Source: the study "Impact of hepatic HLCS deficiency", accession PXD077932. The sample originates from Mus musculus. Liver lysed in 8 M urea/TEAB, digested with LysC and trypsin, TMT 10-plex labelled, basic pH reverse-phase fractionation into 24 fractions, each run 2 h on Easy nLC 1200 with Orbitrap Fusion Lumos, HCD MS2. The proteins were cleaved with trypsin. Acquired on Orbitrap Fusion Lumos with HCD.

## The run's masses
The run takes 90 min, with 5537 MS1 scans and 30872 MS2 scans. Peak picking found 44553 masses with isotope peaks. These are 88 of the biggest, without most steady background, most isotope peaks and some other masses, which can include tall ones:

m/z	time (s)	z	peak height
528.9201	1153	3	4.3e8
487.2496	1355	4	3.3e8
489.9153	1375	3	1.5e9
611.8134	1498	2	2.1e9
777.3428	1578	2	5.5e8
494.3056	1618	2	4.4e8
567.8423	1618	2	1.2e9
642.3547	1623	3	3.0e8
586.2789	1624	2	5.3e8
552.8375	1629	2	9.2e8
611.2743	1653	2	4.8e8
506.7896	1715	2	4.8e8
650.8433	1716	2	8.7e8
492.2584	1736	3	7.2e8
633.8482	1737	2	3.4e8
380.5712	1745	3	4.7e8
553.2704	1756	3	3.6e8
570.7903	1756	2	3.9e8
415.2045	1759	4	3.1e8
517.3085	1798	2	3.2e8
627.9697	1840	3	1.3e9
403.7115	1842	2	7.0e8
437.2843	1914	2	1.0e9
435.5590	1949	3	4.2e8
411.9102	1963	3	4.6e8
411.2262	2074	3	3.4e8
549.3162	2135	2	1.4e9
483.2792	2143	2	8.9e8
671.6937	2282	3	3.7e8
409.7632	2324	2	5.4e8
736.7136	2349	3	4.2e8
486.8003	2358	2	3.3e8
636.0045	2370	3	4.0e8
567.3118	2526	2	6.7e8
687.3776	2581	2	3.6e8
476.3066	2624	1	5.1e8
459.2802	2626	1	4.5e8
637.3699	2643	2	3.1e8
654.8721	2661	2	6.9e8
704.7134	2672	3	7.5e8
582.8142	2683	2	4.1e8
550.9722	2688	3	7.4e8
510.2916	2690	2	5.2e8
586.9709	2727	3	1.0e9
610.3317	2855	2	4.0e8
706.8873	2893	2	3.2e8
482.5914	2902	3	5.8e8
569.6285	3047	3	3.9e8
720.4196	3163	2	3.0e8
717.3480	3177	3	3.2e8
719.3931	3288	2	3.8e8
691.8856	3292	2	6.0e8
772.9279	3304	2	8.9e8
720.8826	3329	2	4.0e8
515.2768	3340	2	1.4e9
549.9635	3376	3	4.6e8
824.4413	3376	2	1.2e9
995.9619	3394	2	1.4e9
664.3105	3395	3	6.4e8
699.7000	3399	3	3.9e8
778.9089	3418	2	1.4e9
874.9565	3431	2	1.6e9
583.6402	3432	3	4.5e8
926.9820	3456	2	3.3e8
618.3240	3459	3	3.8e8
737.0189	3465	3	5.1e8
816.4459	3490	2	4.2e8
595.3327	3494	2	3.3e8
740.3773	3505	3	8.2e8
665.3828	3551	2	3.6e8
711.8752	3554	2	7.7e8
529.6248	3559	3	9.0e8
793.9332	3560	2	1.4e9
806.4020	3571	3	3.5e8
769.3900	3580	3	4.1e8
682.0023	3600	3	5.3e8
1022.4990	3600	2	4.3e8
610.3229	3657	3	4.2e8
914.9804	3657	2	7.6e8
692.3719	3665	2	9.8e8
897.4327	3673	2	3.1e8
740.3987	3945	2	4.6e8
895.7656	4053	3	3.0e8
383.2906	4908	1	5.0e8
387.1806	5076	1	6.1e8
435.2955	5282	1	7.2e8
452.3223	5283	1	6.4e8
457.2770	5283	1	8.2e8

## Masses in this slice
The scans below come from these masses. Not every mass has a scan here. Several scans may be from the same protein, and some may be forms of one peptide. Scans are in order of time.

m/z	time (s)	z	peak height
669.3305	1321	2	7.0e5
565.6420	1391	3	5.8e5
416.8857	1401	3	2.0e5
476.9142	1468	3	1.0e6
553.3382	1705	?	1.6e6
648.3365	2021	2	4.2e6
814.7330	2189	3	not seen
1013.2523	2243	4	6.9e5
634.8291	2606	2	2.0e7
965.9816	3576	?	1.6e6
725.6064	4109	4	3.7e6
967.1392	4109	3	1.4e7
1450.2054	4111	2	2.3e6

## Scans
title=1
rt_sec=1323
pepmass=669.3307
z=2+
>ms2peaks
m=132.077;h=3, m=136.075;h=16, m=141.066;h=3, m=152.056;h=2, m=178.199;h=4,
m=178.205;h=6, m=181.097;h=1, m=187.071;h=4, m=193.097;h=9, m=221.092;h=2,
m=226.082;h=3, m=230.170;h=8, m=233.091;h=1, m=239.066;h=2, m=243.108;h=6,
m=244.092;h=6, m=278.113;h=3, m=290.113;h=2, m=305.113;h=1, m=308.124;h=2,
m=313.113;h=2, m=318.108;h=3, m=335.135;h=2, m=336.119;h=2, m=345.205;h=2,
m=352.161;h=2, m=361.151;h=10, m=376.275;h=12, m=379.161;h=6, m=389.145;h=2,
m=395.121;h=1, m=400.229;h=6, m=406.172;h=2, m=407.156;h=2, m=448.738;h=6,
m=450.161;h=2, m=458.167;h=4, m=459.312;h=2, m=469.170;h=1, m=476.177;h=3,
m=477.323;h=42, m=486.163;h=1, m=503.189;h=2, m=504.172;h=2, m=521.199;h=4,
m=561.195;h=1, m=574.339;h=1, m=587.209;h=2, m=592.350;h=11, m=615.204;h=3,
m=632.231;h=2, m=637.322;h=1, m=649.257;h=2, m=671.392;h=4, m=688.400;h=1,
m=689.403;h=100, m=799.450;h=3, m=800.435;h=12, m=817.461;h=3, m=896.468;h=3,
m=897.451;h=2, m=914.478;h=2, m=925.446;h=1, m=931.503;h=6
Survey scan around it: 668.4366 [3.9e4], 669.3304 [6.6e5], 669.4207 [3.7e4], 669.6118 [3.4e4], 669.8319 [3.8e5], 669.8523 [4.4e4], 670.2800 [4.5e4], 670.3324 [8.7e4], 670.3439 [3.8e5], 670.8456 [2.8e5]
Rank 1: ADGYNQPDTK[TMT6plex] 99%
Protein: Heterogeneous nuclear ribonucleoprotein Q (Syncrip, Q7TMK9)
Fragment matches:
y4	689.403
y2	477.323
imm(Y)	136.075
y5-NH3	800.435
y1	376.275
y3	592.350
int. GY-CO	193.097
whole tag	230.170
int. NQ	243.108
a4	379.161
b3	244.092
y6	931.503
y5-H2O++	400.229
b2	187.071
y4-H2O	671.392
b5	521.199
y5	817.461
y5-H2O	799.450
int. YN	278.113
b3-H2O	226.082
y6-NH3	914.478
b4-H2O	389.145
int. GYN	335.135
b5-H2O	503.189
b6	649.257
b6-NH3	632.231
b5-NH3	504.172
b4	407.156
y2-H2O	459.312
int. GY	221.092
int. DGYN	450.161
int. DGY	336.119
int. YNQ	406.172
y3-H2O	574.339

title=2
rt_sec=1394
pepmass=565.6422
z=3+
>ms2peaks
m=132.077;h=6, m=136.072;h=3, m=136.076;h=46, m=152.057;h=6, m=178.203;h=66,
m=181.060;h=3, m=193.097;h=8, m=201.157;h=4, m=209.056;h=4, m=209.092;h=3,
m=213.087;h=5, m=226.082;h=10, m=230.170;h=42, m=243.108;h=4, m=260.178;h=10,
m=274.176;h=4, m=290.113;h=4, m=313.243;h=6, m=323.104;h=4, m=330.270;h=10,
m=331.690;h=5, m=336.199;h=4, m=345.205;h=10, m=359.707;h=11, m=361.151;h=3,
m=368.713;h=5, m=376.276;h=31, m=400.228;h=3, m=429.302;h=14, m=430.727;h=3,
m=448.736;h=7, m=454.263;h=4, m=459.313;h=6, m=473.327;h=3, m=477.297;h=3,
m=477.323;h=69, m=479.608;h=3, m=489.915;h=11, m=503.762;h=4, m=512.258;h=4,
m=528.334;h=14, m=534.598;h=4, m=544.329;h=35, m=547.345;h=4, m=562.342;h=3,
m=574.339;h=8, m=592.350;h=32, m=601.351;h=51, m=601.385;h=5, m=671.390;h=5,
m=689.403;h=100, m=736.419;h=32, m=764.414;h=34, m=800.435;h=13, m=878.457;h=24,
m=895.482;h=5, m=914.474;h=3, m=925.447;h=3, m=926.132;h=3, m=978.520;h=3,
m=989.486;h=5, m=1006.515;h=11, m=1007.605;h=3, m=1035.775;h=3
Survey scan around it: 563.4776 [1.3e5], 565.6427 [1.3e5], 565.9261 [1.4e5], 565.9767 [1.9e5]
Compared with scan 1, the neutral mass is about 357.26 Da heavier. Recurring here: scan 1's y1, y2, y3 and y4. Moved by the same mass: that scan's b2 to 544.329 (b3 here), b3 to 601.351 (b4 here), b4 to 764.414 (b5 here), b5 to 878.457 (b6 here), b6 to 1006.515 (b7 here).
Rank 1: K[TMT6plex]ADGYNQPDTK[TMT6plex] 85% or [TMT6plex]-KADGYNQPDTK[TMT6plex] 15%
Protein: Heterogeneous nuclear ribonucleoprotein Q (Syncrip, Q7TMK9)
Fragment matches for the leading candidate:
y4	689.403
y2	477.323
b4	601.351
imm(Y)	136.076
whole tag	230.170
b3	544.329
b5	764.414
y3	592.350
a5	736.419
y1	376.276
b6	878.457
b2	429.302
y5-NH3	800.435
b7	1006.515
a1	330.270
y4++	345.205
y3-H2O	574.339
y2-H2O	459.313
b7-NH3	989.486
y4-H2O	671.390
int. PD	213.087
b7++	503.762
y4-H2O++	336.199
int. NQ	243.108
y5-H2O++	400.228
y6-NH3	914.474
b6-H2O++	430.727
a7	978.520

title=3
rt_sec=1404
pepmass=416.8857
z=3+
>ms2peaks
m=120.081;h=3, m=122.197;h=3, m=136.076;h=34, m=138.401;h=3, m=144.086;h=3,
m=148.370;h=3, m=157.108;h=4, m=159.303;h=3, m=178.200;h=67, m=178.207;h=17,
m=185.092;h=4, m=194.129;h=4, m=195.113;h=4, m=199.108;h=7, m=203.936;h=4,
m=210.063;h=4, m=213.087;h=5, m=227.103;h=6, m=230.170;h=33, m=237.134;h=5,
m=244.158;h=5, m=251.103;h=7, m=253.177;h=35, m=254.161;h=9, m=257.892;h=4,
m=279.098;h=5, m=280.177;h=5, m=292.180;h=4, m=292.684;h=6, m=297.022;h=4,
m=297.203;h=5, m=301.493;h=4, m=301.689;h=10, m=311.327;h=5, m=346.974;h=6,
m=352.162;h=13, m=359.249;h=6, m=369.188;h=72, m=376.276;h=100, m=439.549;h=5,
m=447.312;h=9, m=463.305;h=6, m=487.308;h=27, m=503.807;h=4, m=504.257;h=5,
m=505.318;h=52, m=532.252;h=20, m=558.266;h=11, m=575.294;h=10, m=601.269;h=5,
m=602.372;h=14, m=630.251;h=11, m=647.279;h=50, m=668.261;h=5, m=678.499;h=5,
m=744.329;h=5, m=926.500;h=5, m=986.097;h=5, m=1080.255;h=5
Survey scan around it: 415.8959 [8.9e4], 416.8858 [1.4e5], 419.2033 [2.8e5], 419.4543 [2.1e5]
Rank 1: RPDYDPEK[TMT6plex] 99%
Protein: Conserved oligomeric Golgi complex subunit 5 (Cog5, Q8C0L8)
Fragment matches:
y1	376.276
b3	369.188
y2	505.318
b5	647.279
imm(Y)	136.076
whole tag	230.170
y2-H2O	487.308
b4	532.252
y3	602.372
b3-NH3	352.162
b5-NH3	630.251
y3++	301.689
b2	254.161
int. DY-CO	251.103
int. PE-CO	199.108
y3-H2O++	292.684
int. PE	227.103
y1-NH3	359.249
b6	744.329
a4	504.257
int. PD	213.087
b2-NH3	237.134
int. DY	279.098
y2-H2O++	244.158
int. PD-CO	185.092

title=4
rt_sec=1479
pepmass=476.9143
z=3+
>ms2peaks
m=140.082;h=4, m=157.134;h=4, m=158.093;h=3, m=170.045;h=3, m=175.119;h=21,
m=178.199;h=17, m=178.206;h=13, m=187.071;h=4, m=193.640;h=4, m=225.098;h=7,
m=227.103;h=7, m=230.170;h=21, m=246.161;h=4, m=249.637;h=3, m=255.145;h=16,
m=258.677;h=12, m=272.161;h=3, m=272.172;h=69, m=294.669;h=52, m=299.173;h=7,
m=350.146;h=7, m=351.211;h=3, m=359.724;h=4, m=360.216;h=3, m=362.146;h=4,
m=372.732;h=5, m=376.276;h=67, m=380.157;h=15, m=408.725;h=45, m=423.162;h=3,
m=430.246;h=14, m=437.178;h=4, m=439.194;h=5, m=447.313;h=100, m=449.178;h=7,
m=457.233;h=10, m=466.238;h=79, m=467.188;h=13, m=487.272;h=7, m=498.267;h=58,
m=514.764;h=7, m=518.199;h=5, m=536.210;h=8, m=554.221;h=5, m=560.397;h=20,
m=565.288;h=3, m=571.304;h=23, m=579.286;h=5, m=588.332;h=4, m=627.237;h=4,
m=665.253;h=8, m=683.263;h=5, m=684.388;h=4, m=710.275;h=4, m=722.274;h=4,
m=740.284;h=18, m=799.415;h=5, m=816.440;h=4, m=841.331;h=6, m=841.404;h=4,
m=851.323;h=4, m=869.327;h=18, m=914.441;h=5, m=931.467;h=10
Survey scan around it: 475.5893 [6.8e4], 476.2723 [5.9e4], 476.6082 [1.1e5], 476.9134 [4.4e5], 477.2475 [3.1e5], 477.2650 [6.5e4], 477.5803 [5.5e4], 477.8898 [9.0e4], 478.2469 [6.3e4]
Rank 1: [TMT6plex]-RSDLDDPEPR 99%
Protein: Eukaryotic elongation factor 2 kinase (Eef2k, O08796)
Fragment matches:
b6++	466.238
y2	272.172
y4	498.267
b3++	294.669
b5++	408.725
b3-NH3	571.304
y1	175.119
whole tag	230.170
y2-NH3	255.145
b6	931.467
b6-H2O++	457.233
b7++	514.764
int. PE	227.103
b6-NH3	914.441
b8++	579.286
b5-NH3	799.415
b4-NH3	684.388
y7	841.404
b1++	193.640
b5	816.440
b3	588.332
y4++	249.637
y1-NH3	158.093
b4++	351.211

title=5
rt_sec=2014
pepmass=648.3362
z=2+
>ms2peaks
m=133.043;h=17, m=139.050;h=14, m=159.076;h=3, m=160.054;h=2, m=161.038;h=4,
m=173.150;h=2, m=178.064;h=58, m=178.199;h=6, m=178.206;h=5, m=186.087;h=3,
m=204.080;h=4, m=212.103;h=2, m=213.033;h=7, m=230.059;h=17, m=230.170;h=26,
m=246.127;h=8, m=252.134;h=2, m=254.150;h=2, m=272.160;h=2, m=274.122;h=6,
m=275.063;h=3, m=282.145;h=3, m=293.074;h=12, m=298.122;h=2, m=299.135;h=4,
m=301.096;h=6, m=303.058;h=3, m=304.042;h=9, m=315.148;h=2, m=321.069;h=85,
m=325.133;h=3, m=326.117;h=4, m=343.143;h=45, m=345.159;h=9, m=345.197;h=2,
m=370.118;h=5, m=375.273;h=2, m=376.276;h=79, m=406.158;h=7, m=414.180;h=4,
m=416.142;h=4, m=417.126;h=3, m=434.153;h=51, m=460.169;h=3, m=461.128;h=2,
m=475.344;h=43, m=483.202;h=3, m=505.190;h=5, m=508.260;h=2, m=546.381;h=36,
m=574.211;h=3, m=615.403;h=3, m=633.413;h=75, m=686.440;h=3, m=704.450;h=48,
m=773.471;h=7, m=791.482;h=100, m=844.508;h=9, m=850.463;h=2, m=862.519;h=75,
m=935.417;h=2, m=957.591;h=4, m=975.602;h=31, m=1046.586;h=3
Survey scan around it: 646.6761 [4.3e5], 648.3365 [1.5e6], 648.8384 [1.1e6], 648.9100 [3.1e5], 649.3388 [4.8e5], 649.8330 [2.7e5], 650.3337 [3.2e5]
Rank 1: C[Carbamidomethyl]C[Carbamidomethyl]LASASAVK[TMT6plex] 99%
Protein: Threonine synthase-like 2 (Thnsl2, Q80W22)
Fragment matches:
y6	791.482
b2	321.069
y1	376.276
y4	633.413
y7	862.519
b3	434.153
y5	704.450
y2	475.344
y3	546.381
y8	975.602
whole tag	230.170
a1	133.043
a2	293.074
y7-H2O	844.508
int. C[Carbamidomethyl]LA	345.159
int. C[Carbamidomethyl]L-CO	246.127
y6-H2O	773.471
a3	406.158
int. C[Carbamidomethyl]L	274.122
b4	505.190
y8-H2O	957.591
b3-H2O	416.142
b2-H2O	303.058
y5-H2O	686.440
b5-H2O	574.211
int. AS	159.076
y4-H2O	615.403
int. LAS-H2O	254.150
int. LAS	272.160

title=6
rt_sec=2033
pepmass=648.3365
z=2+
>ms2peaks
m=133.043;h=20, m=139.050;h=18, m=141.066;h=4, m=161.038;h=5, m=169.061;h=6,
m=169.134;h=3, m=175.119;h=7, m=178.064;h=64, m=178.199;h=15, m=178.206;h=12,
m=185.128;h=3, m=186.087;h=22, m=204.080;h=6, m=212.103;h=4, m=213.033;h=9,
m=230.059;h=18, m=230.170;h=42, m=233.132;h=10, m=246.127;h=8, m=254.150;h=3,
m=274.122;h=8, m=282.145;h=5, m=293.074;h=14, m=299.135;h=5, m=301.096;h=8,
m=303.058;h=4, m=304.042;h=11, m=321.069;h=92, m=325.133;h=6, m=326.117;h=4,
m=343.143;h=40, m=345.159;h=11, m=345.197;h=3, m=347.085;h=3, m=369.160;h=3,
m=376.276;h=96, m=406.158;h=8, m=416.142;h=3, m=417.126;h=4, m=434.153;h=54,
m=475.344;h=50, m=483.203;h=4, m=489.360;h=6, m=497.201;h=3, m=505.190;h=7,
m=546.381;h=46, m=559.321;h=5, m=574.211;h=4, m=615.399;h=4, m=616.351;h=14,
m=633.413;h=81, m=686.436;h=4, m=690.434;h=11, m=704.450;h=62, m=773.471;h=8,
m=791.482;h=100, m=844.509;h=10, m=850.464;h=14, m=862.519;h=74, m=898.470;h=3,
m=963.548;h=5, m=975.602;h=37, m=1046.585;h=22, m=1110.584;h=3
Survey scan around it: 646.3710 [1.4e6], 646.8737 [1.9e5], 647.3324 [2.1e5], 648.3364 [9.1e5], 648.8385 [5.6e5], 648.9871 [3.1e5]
Same precursor as scan 5 and at about the same time. Shared peaks include scan 5's y1, y2, y3, y4, y5, y6, y7 and y8.
Rank 1: C[Carbamidomethyl]C[Carbamidomethyl]LASASAVK[TMT6plex] 99%
Protein: Threonine synthase-like 2 (Thnsl2, Q80W22)
Fragment matches:
y6	791.482
y1	376.276
b2	321.069
y4	633.413
y7	862.519
y5	704.450
b3	434.153
y2	475.344
y3	546.381
whole tag	230.170
y8	975.602
a1	133.043
a2	293.074
int. C[Carbamidomethyl]LA	345.159
y7-H2O	844.509
a3	406.158
y6-H2O	773.471
int. C[Carbamidomethyl]L-CO	246.127
int. C[Carbamidomethyl]L	274.122
b4	505.190
y9-H2O++	559.321
y4-H2O	615.399
y5-H2O	686.436
b5-H2O	574.211
b2-H2O	303.058
b3-H2O	416.142
int. LA	185.128

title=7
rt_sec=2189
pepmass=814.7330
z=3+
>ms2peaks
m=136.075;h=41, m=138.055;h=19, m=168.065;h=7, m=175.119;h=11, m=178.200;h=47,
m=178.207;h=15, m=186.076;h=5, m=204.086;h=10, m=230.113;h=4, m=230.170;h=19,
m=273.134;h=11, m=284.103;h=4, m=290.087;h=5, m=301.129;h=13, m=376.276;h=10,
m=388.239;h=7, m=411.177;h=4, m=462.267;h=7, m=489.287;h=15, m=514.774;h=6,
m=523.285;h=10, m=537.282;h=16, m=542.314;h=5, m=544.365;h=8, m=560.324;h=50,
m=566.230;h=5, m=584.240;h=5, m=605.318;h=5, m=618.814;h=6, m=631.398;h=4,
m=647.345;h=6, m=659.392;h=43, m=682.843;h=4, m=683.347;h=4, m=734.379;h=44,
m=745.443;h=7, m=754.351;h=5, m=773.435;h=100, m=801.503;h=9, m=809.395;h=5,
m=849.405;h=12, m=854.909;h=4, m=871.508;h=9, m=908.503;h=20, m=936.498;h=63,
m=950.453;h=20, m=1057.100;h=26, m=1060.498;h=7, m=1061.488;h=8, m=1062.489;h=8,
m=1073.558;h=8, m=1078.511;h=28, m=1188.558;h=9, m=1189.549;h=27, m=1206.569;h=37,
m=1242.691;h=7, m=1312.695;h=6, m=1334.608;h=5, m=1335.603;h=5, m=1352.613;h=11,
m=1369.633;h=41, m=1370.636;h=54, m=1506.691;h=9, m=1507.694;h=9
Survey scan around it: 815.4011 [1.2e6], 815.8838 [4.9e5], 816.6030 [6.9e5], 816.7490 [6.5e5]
Rank 1: [TMT6plex]-SATAVNYHYQQTDSGQSSIR 99%
Protein: Threonine synthase-like 2 (Thnsl2, Q80W22)
Fragment matches:
b6	773.435
b7	936.498
y12 13C	1370.636
b4	560.324
y7	734.379
b5	659.392
y12	1369.633
imm(Y)	136.075
y11	1206.569
y10	1078.511
y11-NH3	1189.549
y9	950.453
a7	908.503
whole tag	230.170
b8++	537.282
b3	489.287
int. YH	301.129
y8	849.405
int. YH-CO	273.134
y12-NH3	1352.613
y1	175.119
y13 13C	1507.694
y13	1506.691
y11-H2O	1188.558
y10-NH3 13C	1062.489
b8	1073.558
y10-NH3	1061.488
y4	462.267
b2	388.239
a6	745.443
y10-H2O	1060.498
y6	647.345
b9++	618.814
b4-H2O	542.314
b10++ 13C	683.347
a5	631.398
b10++	682.843
int. QT	230.113
b13++	854.909

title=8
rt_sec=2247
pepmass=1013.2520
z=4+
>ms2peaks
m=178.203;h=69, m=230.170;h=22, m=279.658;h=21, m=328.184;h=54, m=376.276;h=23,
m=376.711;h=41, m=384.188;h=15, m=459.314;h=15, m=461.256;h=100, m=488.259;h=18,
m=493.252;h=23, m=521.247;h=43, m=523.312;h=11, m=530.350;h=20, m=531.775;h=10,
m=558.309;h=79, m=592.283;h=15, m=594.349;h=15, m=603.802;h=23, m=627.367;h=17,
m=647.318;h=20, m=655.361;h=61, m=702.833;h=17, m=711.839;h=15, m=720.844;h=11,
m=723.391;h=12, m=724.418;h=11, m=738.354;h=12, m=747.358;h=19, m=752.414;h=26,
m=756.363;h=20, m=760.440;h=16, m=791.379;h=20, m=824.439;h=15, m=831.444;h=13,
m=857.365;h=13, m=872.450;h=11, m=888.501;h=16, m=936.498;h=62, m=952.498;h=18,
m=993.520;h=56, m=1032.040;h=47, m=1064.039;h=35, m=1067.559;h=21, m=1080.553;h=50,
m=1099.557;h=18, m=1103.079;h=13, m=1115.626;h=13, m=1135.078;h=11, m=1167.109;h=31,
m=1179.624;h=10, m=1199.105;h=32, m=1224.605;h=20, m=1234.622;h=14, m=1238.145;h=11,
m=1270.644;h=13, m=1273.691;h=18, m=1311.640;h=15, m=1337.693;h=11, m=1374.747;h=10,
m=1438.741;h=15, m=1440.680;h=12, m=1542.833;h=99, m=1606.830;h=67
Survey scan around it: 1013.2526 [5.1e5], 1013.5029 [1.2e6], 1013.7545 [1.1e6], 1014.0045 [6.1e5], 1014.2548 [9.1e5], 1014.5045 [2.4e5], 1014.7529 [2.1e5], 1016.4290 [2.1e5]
Rank 1: [TMT6plex]-SSGPPPPSGSSGSEAAAGAAAPASQHPATGTGAVQTEAM[Oxidation]K[TMT6plex] 99%
Protein: Caprin-1 (Caprin1, Q60865)
Fragment matches:
b3	461.256
y14-CH4SO	1542.833
b4	558.309
y14	1606.830
b8	936.498
b5	655.361
b9	993.520
b10	1080.553
y19-CH4SO++	1032.040
int. PASQH	521.247
y19++	1064.039
y23++	1199.105
y23-CH4SO++	1167.109
b6	752.414
y1	376.276
whole tag	230.170
y20-CH4SO++	1067.559
y3-CH4SO	530.350
b12	1224.605
y20++	1099.557
y6	952.498
y11-CH4SO	1273.691
a5	627.367
y6-CH4SO	888.501
y5-CH4SO	760.440
y2-CH4SO	459.314
y3	594.349
y12	1438.741
y5	824.439
b13	1311.640
int. PASQ	384.188
y24++	1234.622
y21-CH4SO++	1103.079
y9-CH4SO	1115.626
y4	723.391
b14	1440.680
y2	523.312
y15++	872.450
y11	1337.693
y21++	1135.078
a6	724.418
y12-CH4SO	1374.747
y9	1179.624

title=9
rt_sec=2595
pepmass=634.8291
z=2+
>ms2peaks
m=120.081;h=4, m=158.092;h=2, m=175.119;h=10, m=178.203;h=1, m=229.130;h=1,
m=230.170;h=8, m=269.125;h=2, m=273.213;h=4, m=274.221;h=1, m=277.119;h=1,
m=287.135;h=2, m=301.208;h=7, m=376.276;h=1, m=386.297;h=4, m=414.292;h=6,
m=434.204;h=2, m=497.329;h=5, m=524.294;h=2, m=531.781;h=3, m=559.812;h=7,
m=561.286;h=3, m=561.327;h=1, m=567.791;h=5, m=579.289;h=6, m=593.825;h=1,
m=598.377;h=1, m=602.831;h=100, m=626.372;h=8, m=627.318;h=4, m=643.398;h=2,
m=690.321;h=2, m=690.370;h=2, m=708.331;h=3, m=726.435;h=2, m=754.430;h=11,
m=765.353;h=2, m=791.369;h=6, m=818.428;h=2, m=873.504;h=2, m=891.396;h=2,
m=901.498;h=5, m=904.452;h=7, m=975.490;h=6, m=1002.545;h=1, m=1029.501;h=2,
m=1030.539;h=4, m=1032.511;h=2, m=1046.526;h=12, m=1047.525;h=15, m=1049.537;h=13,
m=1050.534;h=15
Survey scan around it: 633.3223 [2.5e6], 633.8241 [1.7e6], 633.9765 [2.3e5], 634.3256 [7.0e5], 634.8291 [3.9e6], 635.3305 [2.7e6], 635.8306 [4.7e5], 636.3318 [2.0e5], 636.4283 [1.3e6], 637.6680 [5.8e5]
Rank 1: [TMT6plex]-ALM[Oxidation]EQFER 99%
Protein: Threonine synthase-like 2 (Thnsl2, Q80W22)
Fragment matches:
prec-CH4SO++	602.831
b5-CH4SO	754.430
y1	175.119
b4-CH4SO	626.372
whole tag	230.170
b1	301.208
y7-CH4SO	904.452
b2	414.292
y4	579.289
y6-CH4SO	791.369
b3-CH4SO	497.329
b6-CH4SO	901.498
a2	386.297
a1	273.213
imm(F)	120.081
b7-CH4SO	1030.539
y5	708.331
b5	818.428
y3-NH3	434.204
b4	690.370
y1-NH3	158.092
y5-H2O	690.321
y2-NH3	287.135
b3	561.327

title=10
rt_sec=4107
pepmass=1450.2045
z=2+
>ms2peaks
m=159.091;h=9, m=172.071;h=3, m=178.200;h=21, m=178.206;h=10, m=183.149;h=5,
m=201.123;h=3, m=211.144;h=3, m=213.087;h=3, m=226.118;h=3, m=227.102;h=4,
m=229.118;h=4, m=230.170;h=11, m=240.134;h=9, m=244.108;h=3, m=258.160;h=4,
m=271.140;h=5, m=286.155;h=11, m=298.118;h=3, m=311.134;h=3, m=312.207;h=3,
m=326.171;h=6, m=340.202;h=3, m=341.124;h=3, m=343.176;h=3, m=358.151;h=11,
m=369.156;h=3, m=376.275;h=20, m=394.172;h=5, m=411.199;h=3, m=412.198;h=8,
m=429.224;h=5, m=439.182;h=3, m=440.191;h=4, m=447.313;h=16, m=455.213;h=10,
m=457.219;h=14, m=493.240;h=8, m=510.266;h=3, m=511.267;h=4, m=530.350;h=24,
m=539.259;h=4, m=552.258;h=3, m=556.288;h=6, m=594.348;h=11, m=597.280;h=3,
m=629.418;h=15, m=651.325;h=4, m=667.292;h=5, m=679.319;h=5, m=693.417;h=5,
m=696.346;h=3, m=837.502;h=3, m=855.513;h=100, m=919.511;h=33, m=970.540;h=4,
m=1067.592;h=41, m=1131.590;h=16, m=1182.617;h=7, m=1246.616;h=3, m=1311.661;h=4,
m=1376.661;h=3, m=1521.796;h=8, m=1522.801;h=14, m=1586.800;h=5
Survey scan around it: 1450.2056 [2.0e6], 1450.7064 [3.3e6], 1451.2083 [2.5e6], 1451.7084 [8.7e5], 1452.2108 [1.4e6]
Rank 1: VWGNVGTVEWADPIEDPDPEVM[Oxidation]AK[TMT6plex] 90%
Protein: Heterogeneous nuclear ribonucleoprotein Q (Syncrip, Q7TMK9)
Fragment matches:
y6-CH4SO	855.513
y8-CH4SO	1067.592
y6	919.511
y3-CH4SO	530.350
y1	376.275
y2	447.313
y8	1131.590
y4-CH4SO	629.418
y12-CH4SO 13C	1522.801
b4	457.219
b2	286.155
whole tag	230.170
y3	594.348
int. WGN	358.151
int. DPIE	455.213
imm(W)	159.091
y12-CH4SO	1521.796
y9-CH4SO	1182.617
b5	556.288
int. DPI	326.171
int. GNV	271.140
y4	693.417
int. PIEDPD	667.292
a4	429.224
a2	258.160
b4-NH3	440.191
b5-NH3	539.259
y10-CH4SO	1311.661
y7-CH4SO	970.540
b3	343.176
b7-H2O	696.346
y9	1246.616
int. PDPE	439.182

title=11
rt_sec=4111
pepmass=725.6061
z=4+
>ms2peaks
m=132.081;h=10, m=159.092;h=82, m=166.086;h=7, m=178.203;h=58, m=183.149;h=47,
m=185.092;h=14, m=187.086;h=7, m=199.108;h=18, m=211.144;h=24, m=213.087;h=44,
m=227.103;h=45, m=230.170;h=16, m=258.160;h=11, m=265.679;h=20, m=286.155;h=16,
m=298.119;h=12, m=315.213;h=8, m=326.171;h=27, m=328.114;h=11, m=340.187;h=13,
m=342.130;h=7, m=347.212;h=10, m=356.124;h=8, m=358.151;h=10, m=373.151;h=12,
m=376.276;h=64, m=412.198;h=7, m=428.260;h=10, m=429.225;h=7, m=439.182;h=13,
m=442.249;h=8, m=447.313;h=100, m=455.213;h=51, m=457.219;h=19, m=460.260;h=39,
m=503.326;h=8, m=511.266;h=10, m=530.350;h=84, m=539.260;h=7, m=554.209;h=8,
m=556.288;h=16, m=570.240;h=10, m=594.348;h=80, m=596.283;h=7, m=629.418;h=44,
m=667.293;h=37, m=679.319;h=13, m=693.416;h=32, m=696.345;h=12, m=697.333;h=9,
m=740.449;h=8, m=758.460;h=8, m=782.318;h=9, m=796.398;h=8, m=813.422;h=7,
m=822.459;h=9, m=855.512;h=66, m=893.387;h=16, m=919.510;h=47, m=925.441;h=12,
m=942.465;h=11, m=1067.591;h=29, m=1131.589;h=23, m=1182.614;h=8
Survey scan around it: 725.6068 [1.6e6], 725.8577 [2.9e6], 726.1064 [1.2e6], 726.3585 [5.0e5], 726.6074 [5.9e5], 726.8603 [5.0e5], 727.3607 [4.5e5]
The same neutral mass as scan 10, at another charge and at about the same time. Shared peaks include that scan's b4, b5, y1, y2, y3, y4, y6 and y8.
Rank 1: VWGNVGTVEWADPIEDPDPEVM[Oxidation]AK[TMT6plex] 99%
Protein: Heterogeneous nuclear ribonucleoprotein Q (Syncrip, Q7TMK9)
Fragment matches:
y2	447.313
y3-CH4SO	530.350
imm(W)	159.092
y3	594.348
y6-CH4SO	855.512
y1	376.276
int. DPIE	455.213
int. PI-CO	183.149
y6	919.510
int. PE	227.103
y4-CH4SO	629.418
int. DP	213.087
y6++	460.260
int. PIEDPD	667.293
y4	693.416
y8-CH4SO	1067.591
int. DPI	326.171
int. PI	211.144
y8	1131.589
b4	457.219
int. PE-CO	199.108
b5	556.288
b2	286.155
whole tag	230.170
int. DP-CO	185.092
int. PIE	340.187
int. PDPE	439.182
b7-H2O	696.345
int. WAD	373.151
b9-NH3	925.441
a2	258.160
int. DPD	328.114
b9	942.465
int. WGN	358.151
y6-CH4SO++	428.260
y4++	347.212
y5	822.459
b7-NH3	697.333
b8-NH3	796.398
y9-CH4SO	1182.614
y5-CH4SO	758.460
y4-CH4SO++	315.213
b6-NH3	596.283
int. EDP	342.130
b5-NH3	539.260
a4	429.225
b8	813.422

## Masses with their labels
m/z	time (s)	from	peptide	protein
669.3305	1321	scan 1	ADGYNQPDTK[TMT6plex]	Syncrip
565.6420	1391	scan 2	K[TMT6plex]ADGYNQPDTK[TMT6plex] (site uncertain)	Syncrip
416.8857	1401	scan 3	RPDYDPEK[TMT6plex]	Cog5
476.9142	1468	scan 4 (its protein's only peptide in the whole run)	[TMT6plex]-RSDLDDPEPR	Eef2k (rests on one peptide)
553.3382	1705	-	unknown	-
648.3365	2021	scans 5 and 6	C[Carbamidomethyl]C[Carbamidomethyl]LASASAVK[TMT6plex]	Thnsl2
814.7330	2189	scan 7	[TMT6plex]-SATAVNYHYQQTDSGQSSIR	Thnsl2
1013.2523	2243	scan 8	[TMT6plex]-SSGPPPPSGSSGSEAAAGAAAPASQHPATGTGAVQTEAM[Oxidation]K[TMT6plex]	Caprin1
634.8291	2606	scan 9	[TMT6plex]-ALM[Oxidation]EQFER	Thnsl2
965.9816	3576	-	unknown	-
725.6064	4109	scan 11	VWGNVGTVEWADPIEDPDPEVM[Oxidation]AK[TMT6plex]	Syncrip
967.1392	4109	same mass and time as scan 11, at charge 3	VWGNVGTVEWADPIEDPDPEVM[Oxidation]AK[TMT6plex]	Syncrip
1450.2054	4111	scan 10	VWGNVGTVEWADPIEDPDPEVM[Oxidation]AK[TMT6plex]	Syncrip

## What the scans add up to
- Scans 1, 2, 10 and 11: 3 peptides of Heterogeneous nuclear ribonucleoprotein Q (Syncrip, Q7TMK9). These scans cover residues 313-336 and 566-576 of its 623 residues.
- Scans 5, 6, 7 and 9: 3 peptides of Threonine synthase-like 2 (Thnsl2, Q80W22). These scans cover residues 339-346 and 393-422 of its 483 residues.